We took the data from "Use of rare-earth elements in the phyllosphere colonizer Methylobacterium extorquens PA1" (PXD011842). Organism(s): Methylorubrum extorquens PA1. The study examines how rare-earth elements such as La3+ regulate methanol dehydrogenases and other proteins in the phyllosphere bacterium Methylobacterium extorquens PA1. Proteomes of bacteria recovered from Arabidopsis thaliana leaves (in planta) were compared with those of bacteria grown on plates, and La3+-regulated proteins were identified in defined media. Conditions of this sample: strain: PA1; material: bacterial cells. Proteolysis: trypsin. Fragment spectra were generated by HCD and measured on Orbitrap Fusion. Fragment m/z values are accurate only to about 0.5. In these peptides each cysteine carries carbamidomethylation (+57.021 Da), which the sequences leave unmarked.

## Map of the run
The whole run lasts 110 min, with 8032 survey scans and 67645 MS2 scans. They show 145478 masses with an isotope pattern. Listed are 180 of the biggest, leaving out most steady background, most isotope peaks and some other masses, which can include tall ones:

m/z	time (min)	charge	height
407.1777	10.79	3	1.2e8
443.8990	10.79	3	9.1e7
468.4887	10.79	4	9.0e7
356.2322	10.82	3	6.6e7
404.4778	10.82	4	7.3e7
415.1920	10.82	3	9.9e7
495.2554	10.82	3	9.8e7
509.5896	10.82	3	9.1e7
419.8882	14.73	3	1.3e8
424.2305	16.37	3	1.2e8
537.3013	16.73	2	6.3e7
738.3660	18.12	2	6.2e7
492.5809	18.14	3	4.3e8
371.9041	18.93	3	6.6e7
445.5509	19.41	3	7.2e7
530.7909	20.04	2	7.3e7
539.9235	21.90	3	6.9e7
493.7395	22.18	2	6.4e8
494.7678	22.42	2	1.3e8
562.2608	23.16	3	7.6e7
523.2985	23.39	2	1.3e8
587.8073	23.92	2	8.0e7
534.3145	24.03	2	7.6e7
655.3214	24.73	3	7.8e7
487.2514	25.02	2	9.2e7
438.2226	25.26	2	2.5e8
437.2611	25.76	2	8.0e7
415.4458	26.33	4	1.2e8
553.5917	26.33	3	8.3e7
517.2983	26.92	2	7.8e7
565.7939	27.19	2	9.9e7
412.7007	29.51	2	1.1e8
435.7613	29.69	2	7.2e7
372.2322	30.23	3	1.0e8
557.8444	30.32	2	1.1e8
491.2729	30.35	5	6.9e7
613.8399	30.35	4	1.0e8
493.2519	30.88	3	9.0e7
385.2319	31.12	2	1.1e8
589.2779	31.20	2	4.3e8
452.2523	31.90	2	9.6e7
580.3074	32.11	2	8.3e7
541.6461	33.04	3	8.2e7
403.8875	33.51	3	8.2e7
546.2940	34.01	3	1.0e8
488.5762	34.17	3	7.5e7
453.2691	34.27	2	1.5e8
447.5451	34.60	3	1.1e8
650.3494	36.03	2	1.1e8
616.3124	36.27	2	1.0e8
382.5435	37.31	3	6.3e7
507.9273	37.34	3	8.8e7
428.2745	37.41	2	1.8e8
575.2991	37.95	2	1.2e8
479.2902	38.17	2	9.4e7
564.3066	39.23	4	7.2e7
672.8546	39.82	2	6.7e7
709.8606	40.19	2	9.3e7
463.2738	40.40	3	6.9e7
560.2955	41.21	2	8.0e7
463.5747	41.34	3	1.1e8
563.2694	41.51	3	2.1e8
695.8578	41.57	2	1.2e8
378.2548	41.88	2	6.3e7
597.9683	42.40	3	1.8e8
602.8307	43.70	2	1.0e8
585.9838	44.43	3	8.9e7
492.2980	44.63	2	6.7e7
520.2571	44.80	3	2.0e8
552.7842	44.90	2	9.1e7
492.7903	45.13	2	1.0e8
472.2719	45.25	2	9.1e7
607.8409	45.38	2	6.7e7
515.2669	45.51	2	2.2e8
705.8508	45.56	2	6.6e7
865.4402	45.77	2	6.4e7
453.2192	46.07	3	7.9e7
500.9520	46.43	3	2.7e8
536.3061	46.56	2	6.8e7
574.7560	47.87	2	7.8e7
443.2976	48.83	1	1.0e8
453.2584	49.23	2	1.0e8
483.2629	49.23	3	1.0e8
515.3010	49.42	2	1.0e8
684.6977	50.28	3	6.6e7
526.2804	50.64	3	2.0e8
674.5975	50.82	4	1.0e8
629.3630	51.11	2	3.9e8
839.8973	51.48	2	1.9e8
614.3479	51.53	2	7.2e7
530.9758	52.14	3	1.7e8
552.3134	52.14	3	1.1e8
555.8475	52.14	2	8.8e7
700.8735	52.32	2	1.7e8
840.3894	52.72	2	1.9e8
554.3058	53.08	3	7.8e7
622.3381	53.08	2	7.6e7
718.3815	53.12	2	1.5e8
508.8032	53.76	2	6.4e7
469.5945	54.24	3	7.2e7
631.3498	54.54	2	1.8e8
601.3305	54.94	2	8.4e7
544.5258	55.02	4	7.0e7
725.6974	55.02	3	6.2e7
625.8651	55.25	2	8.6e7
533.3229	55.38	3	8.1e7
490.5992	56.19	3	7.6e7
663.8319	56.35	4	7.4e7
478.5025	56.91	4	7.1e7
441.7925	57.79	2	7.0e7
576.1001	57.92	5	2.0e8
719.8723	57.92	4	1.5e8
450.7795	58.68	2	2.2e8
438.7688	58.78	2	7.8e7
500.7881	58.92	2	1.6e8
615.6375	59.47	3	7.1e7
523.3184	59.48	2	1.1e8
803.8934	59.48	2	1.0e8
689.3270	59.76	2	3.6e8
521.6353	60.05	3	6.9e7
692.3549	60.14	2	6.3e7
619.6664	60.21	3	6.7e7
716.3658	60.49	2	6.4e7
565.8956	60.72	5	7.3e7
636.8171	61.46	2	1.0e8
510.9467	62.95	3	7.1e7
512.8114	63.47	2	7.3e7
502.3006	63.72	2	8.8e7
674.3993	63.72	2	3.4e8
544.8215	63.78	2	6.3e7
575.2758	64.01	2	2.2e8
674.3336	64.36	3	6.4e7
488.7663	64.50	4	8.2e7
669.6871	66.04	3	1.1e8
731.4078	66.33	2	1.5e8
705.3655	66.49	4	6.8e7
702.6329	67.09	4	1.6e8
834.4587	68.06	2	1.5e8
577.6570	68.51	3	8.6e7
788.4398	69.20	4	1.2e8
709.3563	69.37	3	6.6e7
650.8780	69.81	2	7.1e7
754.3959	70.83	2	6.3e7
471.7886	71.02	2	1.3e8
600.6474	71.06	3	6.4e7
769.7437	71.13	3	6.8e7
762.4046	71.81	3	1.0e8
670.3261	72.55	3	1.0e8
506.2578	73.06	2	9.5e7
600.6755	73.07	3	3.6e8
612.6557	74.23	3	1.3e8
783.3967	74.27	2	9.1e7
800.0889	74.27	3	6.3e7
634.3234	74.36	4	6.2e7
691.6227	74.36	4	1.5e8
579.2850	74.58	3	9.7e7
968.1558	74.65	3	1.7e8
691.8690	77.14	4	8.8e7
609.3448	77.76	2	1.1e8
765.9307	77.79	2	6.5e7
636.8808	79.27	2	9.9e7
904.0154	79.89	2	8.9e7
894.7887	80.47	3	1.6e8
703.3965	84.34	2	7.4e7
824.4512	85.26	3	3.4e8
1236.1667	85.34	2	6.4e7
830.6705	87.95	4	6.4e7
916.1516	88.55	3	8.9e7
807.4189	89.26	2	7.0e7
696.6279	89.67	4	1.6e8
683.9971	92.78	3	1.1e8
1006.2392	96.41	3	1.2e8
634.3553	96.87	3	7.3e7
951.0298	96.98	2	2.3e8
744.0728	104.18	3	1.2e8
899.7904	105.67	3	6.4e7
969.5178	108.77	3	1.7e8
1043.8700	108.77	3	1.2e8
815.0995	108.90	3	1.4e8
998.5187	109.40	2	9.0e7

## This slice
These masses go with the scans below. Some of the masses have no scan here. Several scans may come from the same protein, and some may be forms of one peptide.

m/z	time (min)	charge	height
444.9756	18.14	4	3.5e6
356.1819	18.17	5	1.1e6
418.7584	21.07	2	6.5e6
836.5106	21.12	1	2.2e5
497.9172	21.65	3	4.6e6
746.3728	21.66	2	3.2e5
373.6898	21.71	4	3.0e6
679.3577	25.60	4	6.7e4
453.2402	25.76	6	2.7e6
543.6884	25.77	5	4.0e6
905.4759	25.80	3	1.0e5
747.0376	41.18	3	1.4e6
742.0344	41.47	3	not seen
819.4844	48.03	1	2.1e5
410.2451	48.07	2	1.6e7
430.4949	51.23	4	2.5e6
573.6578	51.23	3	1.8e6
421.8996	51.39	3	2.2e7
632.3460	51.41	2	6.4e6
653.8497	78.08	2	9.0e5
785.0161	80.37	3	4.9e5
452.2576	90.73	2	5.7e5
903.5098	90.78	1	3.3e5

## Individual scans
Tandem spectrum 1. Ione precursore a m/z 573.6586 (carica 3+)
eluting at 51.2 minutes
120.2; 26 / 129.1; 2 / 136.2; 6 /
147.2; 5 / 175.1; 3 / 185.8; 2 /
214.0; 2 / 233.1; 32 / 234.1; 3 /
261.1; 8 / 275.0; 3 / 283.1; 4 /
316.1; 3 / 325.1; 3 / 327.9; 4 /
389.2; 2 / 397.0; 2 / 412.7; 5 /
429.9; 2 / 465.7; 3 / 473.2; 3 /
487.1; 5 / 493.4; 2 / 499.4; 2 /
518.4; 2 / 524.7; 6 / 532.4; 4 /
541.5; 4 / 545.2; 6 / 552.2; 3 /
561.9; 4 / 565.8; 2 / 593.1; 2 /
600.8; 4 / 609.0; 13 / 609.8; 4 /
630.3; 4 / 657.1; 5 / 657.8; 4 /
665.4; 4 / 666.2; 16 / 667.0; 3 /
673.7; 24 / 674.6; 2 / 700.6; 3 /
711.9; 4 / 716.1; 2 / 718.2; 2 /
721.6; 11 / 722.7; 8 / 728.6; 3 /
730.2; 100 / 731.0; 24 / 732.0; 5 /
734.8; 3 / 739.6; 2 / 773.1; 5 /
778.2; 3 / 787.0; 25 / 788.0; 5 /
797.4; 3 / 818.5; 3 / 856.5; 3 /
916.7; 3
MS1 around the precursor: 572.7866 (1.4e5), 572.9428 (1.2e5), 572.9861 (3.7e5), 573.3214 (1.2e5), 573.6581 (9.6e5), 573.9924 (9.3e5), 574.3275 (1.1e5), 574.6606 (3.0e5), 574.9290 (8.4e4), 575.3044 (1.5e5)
Candidates, best first:
1) FILEGRFPERVVEK: almost certain, 99%
Protein: Large ribosomal subunit protein uL13 (rplM, A9W605, Methylorubrum extorquens)
Fragment assignments:
147.2: y1
233.1: a2
261.1: b2
609.0: y10++
630.3: y5
673.7: y11++
730.2: y12++
856.5: y7

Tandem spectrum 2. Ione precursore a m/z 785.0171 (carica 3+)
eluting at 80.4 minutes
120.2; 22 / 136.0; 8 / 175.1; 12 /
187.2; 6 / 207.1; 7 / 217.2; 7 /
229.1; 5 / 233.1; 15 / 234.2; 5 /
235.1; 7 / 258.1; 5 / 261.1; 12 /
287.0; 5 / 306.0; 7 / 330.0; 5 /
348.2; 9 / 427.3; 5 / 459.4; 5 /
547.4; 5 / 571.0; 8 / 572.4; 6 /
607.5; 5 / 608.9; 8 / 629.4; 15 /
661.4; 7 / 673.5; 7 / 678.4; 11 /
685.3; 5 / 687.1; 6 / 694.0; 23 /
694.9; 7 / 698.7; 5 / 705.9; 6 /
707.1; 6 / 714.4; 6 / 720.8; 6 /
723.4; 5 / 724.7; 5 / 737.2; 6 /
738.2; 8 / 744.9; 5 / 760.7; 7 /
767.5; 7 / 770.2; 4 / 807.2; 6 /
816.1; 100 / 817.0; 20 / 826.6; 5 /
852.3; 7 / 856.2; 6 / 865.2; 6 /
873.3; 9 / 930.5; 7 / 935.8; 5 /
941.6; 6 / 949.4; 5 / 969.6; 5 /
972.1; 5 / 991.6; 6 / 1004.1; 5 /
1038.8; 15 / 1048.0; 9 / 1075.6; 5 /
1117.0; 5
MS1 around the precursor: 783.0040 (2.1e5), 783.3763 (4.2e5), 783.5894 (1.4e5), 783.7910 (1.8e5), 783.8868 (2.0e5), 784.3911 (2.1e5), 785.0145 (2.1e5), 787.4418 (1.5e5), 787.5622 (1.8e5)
Candidates, best first: no reliable match

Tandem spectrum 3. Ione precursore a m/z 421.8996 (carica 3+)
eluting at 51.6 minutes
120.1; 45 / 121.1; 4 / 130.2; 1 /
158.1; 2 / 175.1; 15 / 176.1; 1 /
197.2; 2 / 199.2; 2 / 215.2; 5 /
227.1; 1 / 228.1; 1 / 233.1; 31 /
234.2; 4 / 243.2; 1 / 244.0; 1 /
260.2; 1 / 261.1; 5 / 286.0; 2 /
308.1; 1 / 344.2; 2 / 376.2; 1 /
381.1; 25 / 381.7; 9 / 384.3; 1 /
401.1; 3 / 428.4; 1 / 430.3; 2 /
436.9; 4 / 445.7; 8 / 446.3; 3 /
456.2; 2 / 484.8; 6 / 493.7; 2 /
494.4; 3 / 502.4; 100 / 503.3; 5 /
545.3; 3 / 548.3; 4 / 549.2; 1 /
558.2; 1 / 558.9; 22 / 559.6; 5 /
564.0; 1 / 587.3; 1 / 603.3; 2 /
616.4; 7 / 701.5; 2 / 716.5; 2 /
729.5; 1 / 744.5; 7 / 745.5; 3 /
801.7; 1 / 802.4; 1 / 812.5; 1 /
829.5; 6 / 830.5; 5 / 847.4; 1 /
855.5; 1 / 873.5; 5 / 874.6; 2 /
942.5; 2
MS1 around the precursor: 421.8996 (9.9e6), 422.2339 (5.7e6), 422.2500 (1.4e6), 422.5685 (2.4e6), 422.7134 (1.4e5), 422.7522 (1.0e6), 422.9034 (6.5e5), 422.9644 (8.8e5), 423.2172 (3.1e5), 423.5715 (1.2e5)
Relative to scan 1, this peptide measures about 455.28 Da lighter. Recurring here: scan 1's b2. Moved by the same mass, divided by the ion's charge: that scan's y5 to 175.1 (y1 here), y7 to 401.1 (y3 here), y10++ to 381.1 (y6++ here), y11++ to 445.7 (y7++ here), y12++ to 502.4 (y8++ here).
Candidates, best first:
1) FILEGRFPER: almost certain, 99%
Protein: Large ribosomal subunit protein uL13 (rplM, A9W605, Methylorubrum extorquens)
Fragment assignments:
120.1: immonium F
175.1: y1
233.1: a2
261.1: b2
381.1: y6++
401.1: y3
436.9: y7-H2O++
445.7: y7++
502.4: y8++
503.3: b4
545.3: b9++
548.3: y4
549.2: y4 isotope
558.9: y9++

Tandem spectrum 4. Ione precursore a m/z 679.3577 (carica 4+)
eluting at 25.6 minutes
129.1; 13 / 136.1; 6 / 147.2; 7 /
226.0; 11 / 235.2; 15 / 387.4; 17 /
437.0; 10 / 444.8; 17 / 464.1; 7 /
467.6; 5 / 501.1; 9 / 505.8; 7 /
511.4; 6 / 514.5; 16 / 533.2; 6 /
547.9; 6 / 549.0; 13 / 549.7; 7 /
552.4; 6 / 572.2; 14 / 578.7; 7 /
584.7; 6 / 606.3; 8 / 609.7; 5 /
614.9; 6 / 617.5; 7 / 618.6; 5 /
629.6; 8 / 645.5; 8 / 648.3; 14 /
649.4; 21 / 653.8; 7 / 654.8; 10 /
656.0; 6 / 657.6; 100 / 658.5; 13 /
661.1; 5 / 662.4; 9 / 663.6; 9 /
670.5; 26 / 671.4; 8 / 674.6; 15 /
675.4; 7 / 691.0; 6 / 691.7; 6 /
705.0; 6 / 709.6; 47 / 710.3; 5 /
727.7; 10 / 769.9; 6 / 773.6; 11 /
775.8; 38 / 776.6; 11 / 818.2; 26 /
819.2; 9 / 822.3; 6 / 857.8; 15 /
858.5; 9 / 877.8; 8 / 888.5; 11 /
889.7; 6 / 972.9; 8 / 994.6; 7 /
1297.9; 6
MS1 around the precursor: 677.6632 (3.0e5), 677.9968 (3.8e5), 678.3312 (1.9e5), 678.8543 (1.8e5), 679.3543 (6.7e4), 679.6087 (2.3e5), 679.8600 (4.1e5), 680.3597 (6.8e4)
Candidates, best first:
1) VYKGAAHPHEAQQPQALDVGSLNRK: almost certain, 99%
Protein: Large ribosomal subunit protein uL13 (rplM, A9W605, Methylorubrum extorquens)
Fragment assignments:
129.1: y1-H2O
136.1: immonium Y
147.2: y1
235.2: a2
387.4: y7++
444.8: y8++
617.5: y5
645.5: b12++
648.3: b18+++
649.4: y12++
657.6: y6-NH3 or y18-H2O+++
674.6: y6
727.7: b7
773.6: y7
775.8: y22+++
822.3: b15++
857.8: b16++
877.8: y16++
888.5: y8
889.7: y8 isotope
994.6: y18++
1297.9: y12

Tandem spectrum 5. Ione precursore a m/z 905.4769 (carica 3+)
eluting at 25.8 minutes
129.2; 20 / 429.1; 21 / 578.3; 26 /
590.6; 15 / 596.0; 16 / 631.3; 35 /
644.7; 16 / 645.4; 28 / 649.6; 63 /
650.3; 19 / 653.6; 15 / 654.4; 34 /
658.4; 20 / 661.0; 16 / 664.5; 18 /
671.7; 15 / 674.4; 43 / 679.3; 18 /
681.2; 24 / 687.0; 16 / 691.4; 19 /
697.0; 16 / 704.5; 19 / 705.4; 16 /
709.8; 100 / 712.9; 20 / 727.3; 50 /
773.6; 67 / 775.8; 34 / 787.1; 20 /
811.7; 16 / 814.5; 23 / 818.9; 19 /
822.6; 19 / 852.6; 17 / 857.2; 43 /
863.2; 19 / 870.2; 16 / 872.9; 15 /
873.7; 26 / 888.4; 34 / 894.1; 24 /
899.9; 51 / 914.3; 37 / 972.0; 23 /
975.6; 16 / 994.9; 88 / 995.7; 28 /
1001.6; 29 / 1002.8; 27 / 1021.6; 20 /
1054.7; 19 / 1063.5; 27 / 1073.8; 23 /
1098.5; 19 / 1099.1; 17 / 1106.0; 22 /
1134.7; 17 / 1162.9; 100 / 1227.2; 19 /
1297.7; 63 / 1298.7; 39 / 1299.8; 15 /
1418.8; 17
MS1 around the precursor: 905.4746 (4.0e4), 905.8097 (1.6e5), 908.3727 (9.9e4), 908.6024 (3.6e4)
The same neutral mass as scan 4, at another charge and at about the same time. Recurring here: that scan's b12++, y6, y7, y8, y12, y12++, y18++ and y22+++.
Candidates, best first:
1) VYKGAAHPHEAQQPQALDVGSLNRK: highly likely, 90%
Protein: Large ribosomal subunit protein uL13 (rplM, A9W605, Methylorubrum extorquens)
Fragment assignments:
631.3: y17+++
645.4: b12++
649.6: y12++
674.4: y6
681.2: b19+++
704.5: y13-H2O++
709.8: b13++
727.3: b7
773.6: y7
775.8: y22+++
857.2: b16++ or b24+++
888.4: y8
914.3: b17++
994.9: y18++
1001.6: y9
1063.5: y19++
1098.5: y20++
1162.9: y22++
1297.7: y12
1298.7: y12 isotope

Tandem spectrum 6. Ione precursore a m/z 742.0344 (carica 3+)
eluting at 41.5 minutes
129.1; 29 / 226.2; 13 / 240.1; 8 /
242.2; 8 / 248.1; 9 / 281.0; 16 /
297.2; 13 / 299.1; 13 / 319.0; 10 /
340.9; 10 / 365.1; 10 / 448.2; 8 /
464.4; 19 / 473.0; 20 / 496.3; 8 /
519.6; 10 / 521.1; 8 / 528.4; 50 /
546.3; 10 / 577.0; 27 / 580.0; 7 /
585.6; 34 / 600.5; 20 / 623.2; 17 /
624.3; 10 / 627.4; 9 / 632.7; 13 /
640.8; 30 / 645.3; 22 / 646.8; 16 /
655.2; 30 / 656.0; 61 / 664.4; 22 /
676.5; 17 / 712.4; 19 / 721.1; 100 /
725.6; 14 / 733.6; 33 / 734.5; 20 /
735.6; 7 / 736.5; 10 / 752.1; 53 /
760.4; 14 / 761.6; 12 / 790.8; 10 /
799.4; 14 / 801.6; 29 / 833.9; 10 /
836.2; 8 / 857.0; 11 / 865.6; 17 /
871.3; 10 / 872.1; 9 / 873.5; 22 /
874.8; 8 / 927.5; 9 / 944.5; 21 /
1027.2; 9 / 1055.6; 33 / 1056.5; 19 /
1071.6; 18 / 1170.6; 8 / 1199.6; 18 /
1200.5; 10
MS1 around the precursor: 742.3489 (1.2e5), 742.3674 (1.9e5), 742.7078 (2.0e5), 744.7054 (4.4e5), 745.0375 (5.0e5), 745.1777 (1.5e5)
Candidates, best first: none found

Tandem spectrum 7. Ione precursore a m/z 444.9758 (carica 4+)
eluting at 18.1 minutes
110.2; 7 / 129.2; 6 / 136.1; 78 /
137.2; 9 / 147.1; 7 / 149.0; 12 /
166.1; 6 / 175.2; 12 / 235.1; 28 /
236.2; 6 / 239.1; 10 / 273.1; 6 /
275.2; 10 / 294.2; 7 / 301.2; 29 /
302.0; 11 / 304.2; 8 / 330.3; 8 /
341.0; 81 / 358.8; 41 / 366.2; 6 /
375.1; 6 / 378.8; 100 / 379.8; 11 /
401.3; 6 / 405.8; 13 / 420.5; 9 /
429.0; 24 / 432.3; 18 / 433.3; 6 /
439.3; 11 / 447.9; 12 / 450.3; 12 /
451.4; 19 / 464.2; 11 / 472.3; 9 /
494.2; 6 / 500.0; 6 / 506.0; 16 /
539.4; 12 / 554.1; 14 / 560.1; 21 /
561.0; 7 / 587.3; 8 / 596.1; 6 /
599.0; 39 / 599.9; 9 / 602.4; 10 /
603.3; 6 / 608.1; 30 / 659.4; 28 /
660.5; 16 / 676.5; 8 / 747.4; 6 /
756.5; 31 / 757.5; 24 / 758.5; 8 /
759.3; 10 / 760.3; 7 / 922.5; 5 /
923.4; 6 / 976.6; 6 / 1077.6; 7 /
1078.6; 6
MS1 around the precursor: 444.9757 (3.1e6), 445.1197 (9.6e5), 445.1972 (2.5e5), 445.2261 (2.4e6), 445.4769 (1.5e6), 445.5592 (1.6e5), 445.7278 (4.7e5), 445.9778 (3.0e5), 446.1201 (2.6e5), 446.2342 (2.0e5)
Candidates, best first:
1) VYYHHTGYPGGIKER: almost certain, 99%
Protein: Large ribosomal subunit protein uL13 (rplM, A9W605, Methylorubrum extorquens)
Fragment assignments:
110.2: immonium H
136.1: immonium Y
175.2: y1
235.1: a2
304.2: y2
330.3: y6++
378.8: y7++
401.3: b6++
405.8: y11+++ or b11-H2O+++
432.3: y3
433.3: y3 isotope
451.4: y12+++ or y8-H2O++
506.0: y13+++
539.4: y10++
560.1: b9++ or y14+++
599.0: y11-H2O++
602.4: y5
608.1: y11++
659.4: y6
660.5: y6 isotope
676.5: y12++
756.5: y7
976.6: y9
1077.6: y10
1078.6: y10 isotope

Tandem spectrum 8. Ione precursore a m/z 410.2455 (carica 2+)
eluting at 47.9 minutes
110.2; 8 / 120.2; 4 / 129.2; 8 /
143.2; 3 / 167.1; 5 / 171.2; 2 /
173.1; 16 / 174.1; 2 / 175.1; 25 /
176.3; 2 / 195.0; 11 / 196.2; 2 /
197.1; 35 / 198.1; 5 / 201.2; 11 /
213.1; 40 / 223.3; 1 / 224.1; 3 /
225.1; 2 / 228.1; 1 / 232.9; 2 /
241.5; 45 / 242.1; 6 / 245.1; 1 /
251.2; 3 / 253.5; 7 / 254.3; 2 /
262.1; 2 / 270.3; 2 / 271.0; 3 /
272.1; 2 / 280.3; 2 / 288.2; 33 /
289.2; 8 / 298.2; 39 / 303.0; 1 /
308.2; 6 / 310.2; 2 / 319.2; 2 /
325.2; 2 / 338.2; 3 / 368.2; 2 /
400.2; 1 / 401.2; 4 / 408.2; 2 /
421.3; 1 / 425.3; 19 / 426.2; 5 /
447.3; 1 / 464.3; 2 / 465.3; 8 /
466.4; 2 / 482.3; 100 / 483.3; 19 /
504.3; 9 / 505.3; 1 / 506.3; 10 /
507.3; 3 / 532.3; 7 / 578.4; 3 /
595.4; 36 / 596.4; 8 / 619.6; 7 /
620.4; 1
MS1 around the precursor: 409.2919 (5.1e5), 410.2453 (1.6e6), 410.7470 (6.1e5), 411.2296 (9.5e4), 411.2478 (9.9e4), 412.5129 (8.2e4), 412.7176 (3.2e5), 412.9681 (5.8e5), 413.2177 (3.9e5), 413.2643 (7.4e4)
Candidates, best first:
1) (-17.03)-QILGHLR: almost certain, 99%
Protein: Large ribosomal subunit protein uL13 (rplM, A9W605, Methylorubrum extorquens)
Fragment assignments:
110.2: immonium H
175.1: y1
197.1: a2
241.5: y4++
288.2: y2
298.2: y5++
310.2: a3
338.2: b3
425.3: y3
426.2: y3 isotope
465.3: y4-NH3
466.4: y4-NH3 isotope
482.3: y4
483.3: y4 isotope
504.3: a5
532.3: b5
578.4: y5-NH3
595.4: y5
596.4: y5 isotope

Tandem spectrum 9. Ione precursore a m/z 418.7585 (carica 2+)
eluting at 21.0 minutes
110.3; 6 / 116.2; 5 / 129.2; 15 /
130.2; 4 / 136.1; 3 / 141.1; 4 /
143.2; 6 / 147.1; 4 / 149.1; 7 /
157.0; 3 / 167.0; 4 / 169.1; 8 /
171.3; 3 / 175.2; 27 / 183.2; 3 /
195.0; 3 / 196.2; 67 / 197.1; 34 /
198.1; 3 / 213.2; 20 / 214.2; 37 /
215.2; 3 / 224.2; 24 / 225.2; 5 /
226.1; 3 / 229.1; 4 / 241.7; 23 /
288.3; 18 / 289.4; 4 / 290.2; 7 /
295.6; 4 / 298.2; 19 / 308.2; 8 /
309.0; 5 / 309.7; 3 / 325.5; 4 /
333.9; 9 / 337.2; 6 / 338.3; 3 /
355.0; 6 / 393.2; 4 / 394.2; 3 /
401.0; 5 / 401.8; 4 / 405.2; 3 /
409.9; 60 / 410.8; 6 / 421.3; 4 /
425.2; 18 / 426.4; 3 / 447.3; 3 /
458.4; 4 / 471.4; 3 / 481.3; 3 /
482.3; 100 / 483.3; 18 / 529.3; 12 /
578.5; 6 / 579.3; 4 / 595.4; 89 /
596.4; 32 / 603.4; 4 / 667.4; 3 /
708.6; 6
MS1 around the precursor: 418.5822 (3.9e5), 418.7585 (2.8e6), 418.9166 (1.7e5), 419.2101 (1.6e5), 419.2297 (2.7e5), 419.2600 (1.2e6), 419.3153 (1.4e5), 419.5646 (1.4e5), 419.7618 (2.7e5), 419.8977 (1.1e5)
Against scan 8, this peptide measures about 17.03 Da heavier. Shared peaks include that scan's y1, y2, y3, y4, y4++, y5 and y5++.
Candidates, best first:
1) QILGHLR: almost certain, 99%
Protein: Large ribosomal subunit protein uL13 (rplM, A9W605, Methylorubrum extorquens)
Fragment assignments:
175.2: y1
214.2: a2
224.2: b2-H2O
241.7: y4++
288.3: y2
298.2: y5++
337.2: b3-H2O
409.9: precursor-H2O++
425.2: y3
482.3: y4
483.3: y4 isotope
595.4: y5
596.4: y5 isotope
708.6: y6

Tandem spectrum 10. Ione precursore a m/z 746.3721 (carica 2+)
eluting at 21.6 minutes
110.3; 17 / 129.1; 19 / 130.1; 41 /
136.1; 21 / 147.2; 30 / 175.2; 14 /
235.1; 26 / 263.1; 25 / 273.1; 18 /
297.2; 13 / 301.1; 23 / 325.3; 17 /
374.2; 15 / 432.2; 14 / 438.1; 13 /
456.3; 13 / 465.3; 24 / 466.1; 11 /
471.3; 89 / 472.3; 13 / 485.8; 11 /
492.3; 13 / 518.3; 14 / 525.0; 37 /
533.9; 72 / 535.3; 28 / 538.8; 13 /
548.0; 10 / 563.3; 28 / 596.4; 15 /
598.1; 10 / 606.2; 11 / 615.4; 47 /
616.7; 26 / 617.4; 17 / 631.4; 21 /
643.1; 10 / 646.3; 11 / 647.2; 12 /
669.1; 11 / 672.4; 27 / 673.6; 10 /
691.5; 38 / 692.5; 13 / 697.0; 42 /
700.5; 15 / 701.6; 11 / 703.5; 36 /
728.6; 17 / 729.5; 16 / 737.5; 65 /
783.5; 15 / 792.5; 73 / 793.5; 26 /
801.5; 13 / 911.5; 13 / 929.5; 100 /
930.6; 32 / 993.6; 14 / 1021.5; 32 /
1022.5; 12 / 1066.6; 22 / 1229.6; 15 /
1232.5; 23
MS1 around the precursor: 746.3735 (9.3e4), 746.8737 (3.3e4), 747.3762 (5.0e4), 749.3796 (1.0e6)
Relative to scan 7, the neutral mass is about 285.14 Da lighter. Shifted by that mass: that scan's y3 to 147.2 (y1 here), y6 to 374.2 (y4 here), y7 to 471.3 (y5 here), y9 to 691.5 (y7 here), y10 to 792.5 (y8 here).
Candidates, best first:
1) VYYHHTGYPGGIK: almost certain, 99%
Protein: Large ribosomal subunit protein uL13 (rplM, A9W605, Methylorubrum extorquens)
Fragment assignments:
129.1: y1-H2O
130.1: y1-NH3
136.1: immonium Y
147.2: y1
235.1: a2
263.1: b2
374.2: y4
465.3: y9++
471.3: y5
472.3: y5 isotope
533.9: y10++
535.3: a4
563.3: b4
615.4: y11++
672.4: a5
691.5: y7
692.5: y7 isotope
697.0: y12++
700.5: b5
737.5: precursor-H2O++
783.5: b6-H2O
792.5: y8
793.5: y8 isotope
801.5: b6
911.5: y9-H2O
929.5: y9
930.6: y9 isotope
1021.5: b8
1022.5: b8 isotope
1066.6: y10
1229.6: y11
1232.5: b11

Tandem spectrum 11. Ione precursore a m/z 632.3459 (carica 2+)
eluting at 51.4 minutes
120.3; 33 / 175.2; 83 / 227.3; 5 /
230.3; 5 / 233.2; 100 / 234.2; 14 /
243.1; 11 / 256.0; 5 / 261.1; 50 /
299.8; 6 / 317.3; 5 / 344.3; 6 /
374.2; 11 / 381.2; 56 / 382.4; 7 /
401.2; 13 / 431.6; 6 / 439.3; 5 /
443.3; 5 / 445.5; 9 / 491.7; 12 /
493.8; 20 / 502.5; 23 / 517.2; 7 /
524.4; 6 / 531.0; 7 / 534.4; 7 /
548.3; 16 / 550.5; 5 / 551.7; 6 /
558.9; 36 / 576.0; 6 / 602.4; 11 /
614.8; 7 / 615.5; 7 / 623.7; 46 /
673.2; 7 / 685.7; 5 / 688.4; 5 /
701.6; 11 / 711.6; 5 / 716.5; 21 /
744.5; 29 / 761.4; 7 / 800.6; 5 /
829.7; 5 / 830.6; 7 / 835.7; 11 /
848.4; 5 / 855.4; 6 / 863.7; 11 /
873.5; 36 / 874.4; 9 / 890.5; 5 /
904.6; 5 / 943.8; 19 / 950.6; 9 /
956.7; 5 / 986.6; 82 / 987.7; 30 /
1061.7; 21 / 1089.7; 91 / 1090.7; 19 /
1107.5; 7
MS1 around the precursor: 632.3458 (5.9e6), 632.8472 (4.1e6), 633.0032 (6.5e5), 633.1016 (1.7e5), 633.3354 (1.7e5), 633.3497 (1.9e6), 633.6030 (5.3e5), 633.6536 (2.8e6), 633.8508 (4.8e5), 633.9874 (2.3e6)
The same neutral mass as scan 3, at another charge and at about the same time. Recurring here: scan 3's b2, y1, y3, y4, y6++, y8++ and y9++.
Candidates, best first:
1) FILEGRFPER: almost certain, 99%
Protein: Large ribosomal subunit protein uL13 (rplM, A9W605, Methylorubrum extorquens)
Fragment assignments:
175.2: y1
233.2: a2
243.1: b2-H2O
261.1: b2
374.2: b3
381.2: y6++
401.2: y3
502.5: y8++
548.3: y4
558.9: y9++
623.7: precursor-H2O++
688.4: a6
716.5: b6
744.5: y6-NH3
761.4: y6
863.7: b7
873.5: y7-NH3
874.4: y7-NH3 isotope
890.5: y7
986.6: y8-NH3
987.7: y8-NH3 isotope
1089.7: b9
1090.7: b9 isotope

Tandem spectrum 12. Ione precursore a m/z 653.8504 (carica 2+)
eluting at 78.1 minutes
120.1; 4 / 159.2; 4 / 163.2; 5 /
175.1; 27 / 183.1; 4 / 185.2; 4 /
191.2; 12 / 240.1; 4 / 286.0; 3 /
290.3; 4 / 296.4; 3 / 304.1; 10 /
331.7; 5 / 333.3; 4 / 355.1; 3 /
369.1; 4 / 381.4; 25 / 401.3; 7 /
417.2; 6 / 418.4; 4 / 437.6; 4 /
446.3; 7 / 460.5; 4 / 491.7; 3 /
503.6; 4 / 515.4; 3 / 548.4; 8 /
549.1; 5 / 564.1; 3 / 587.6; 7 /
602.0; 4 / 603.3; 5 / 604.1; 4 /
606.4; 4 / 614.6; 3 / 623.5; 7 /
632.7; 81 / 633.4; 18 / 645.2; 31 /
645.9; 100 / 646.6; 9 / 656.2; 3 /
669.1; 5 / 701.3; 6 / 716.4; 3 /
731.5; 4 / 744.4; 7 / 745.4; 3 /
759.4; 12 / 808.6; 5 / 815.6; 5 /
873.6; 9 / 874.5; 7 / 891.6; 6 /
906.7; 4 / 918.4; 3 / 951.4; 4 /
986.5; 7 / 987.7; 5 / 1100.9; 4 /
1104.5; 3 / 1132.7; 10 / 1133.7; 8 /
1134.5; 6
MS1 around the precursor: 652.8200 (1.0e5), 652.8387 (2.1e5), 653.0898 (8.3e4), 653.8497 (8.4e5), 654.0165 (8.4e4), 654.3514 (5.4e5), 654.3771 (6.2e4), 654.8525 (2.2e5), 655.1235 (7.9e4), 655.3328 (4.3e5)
Relative to scan 11, the neutral mass is about 43.01 Da heavier. Recurring here: that scan's y1, y3, y4 and y6++. Shifted by that mass: scan 11's b3 to 417.2, b6 to 759.4, b9 to 1132.7.
Candidates, best first:
1) (+43.01)-FILEGRFPER: highly likely, 90%
Protein: Large ribosomal subunit protein uL13 (rplM, A9W605, Methylorubrum extorquens)
Fragment assignments:
120.1: immonium F
175.1: y1
191.2: b1
304.1: y2 or b2
381.4: y6++
401.3: y3
417.2: b3
548.4: y4
603.3: b5
645.2: precursor-H2O++
744.4: y6-NH3
745.4: y6-NH3 isotope
759.4: b6
1104.5: a9
1132.7: b9
1133.7: b9 isotope

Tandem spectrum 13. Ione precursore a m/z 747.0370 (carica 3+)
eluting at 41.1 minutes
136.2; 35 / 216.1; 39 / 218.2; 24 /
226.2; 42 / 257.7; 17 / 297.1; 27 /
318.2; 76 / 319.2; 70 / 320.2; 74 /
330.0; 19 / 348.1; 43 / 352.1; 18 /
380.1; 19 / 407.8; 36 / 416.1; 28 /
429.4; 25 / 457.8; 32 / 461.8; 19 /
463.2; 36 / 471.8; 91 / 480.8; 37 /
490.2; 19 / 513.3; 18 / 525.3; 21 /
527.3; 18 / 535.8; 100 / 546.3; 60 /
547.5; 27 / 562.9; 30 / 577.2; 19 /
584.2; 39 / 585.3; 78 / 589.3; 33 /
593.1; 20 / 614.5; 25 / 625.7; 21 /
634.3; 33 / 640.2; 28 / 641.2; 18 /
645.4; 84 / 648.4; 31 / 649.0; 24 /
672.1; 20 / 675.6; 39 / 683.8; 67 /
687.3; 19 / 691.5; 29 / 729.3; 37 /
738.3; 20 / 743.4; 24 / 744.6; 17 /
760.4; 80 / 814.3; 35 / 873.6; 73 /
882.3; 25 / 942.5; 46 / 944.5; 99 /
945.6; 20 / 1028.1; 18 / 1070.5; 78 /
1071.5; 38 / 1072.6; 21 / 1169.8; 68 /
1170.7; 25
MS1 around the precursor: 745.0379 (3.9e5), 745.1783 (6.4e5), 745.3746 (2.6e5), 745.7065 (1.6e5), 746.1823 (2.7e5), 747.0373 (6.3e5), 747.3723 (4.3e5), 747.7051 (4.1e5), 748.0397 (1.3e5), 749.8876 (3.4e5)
Candidates, best first:
1) (+43.01)-GAAHPHEAQQPQALDVGSLNR: about even, 60%
Protein: Large ribosomal subunit protein uL13 (rplM, A9W605, Methylorubrum extorquens), if the peptide is right
Fragment assignments:
407.8: b8++
471.8: b9++
535.8: b10++
546.3: y5
547.5: y5 isotope
584.2: b11++
585.3: y11++
645.4: y6
648.4: b12++
683.8: b13++
743.4: b7 or y7-NH3
760.4: y7
814.3: b8
873.6: y8
882.3: y16++
942.5: b9
944.5: y9
945.6: y9 isotope
1070.5: b10
1071.5: b10 isotope
1169.8: y11
1170.7: y11 isotope

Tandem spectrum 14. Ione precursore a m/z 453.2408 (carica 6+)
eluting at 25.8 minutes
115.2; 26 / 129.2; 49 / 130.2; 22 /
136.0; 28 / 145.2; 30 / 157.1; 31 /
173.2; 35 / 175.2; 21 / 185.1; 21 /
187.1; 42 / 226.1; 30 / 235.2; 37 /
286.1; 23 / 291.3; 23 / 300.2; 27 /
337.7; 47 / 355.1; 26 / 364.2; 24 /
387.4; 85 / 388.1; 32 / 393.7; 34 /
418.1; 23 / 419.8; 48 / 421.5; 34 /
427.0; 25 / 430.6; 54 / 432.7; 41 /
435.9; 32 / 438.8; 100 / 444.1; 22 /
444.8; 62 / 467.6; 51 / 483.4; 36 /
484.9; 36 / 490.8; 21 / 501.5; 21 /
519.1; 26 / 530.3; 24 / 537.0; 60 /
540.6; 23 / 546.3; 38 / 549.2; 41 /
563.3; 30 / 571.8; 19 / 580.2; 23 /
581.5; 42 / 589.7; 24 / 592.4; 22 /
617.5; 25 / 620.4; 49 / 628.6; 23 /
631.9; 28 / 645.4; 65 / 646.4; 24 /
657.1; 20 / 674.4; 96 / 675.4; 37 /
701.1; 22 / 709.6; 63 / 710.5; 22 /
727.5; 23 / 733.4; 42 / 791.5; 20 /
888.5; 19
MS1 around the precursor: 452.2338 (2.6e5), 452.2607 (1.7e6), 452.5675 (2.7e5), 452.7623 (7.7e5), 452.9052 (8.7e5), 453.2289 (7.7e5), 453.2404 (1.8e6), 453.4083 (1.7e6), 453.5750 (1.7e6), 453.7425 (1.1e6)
The same neutral mass as scan 4, in a different charge state and at about the same time. Shared peaks include that scan's b7, b12++, y5, y6, y7++ and y8.
Candidates, best first:
1) VYKGAAHPHEAQQPQALDVGSLNRK: almost certain, 99%
Protein: Large ribosomal subunit protein uL13 (rplM, A9W605, Methylorubrum extorquens)
Fragment assignments:
136.0: immonium Y
235.2: a2
286.1: y2-NH3
364.2: b7++
387.4: y7++
501.5: y9++ or b5-H2O
519.1: b5
530.3: y4
581.5: b11++
617.5: y5
645.4: b12++
674.4: y6
675.4: y6 isotope
709.6: b13++
727.5: b7
888.5: y8

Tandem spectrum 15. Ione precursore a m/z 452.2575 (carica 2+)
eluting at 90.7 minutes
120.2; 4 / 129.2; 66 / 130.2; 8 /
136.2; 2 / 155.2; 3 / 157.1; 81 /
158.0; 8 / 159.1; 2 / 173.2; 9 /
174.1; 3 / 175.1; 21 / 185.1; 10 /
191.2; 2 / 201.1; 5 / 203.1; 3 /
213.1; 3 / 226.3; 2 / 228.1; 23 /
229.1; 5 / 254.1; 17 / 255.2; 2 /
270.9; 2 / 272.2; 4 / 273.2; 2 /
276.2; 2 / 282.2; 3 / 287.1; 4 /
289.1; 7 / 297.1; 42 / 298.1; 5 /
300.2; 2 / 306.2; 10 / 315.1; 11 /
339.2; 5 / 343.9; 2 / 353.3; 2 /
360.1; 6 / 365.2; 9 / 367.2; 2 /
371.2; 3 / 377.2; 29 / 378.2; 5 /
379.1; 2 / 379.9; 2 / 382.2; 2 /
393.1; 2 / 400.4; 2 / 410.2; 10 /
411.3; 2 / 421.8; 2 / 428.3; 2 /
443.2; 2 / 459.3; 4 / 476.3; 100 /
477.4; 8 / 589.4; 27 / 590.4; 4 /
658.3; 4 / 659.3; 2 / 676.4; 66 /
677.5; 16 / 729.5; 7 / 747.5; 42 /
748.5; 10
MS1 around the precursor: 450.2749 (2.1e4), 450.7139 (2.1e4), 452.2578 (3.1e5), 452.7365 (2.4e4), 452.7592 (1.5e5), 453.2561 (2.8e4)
Candidates, best first:
1) (+43.01)-LASIVAMR: highly likely, 85%
Protein: Large ribosomal subunit protein uL13 (rplM, A9W605, Methylorubrum extorquens)
Fragment assignments:
129.2: a1
157.1: b1
175.1: y1
228.1: b2
287.1: a3
289.1: y2-NH3
297.1: b3-H2O
306.2: y2
315.1: b3
360.1: y3-NH3
377.2: y3
378.2: y3 isotope
410.2: b4-H2O
411.3: b4-H2O isotope
428.3: b4
443.2: precursor-H2O++
459.3: y4-NH3
476.3: y4
477.4: y4 isotope
589.4: y5
590.4: y5 isotope
658.3: y6-H2O
676.4: y6
677.5: y6 isotope
747.5: y7
748.5: y7 isotope

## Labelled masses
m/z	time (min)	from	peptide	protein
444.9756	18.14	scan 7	VYYHHTGYPGGIKER	rplM
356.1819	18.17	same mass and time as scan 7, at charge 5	VYYHHTGYPGGIKER	rplM
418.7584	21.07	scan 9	QILGHLR	rplM
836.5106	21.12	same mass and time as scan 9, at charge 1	QILGHLR	rplM
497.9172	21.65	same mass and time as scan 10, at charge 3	VYYHHTGYPGGIK	rplM
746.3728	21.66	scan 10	VYYHHTGYPGGIK	rplM
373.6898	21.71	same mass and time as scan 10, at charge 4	VYYHHTGYPGGIK	rplM
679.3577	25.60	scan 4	VYKGAAHPHEAQQPQALDVGSLNRK	rplM
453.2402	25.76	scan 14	VYKGAAHPHEAQQPQALDVGSLNRK	rplM
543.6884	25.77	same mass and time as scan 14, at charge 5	VYKGAAHPHEAQQPQALDVGSLNRK	rplM
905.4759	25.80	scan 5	VYKGAAHPHEAQQPQALDVGSLNRK	rplM
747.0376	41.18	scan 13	(+43.01)-GAAHPHEAQQPQALDVGSLNR (uncertain)	rplM, if the peptide is right
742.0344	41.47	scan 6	unknown	-
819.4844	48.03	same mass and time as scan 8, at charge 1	(-17.03)-QILGHLR	rplM
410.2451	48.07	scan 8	(-17.03)-QILGHLR	rplM
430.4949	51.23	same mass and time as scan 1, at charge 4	FILEGRFPERVVEK	rplM
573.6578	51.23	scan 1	FILEGRFPERVVEK	rplM
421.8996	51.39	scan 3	FILEGRFPER	rplM
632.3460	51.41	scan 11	FILEGRFPER	rplM
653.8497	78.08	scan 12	(+43.01)-FILEGRFPER	rplM
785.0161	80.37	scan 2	unknown	-
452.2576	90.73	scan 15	(+43.01)-LASIVAMR	rplM
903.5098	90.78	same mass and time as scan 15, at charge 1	(+43.01)-LASIVAMR	rplM

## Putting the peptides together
- Scans 1, 3, 4, 5, 7, 8, 9, 10, 11, 12, 14 and 15: 7 peptides of Large ribosomal subunit protein uL13 (rplM, A9W605, Methylorubrum extorquens). These scans cover residues 28-35, 73-87, 91-104 and 118-149 of its 153 residues. Scan 13 may belong here too.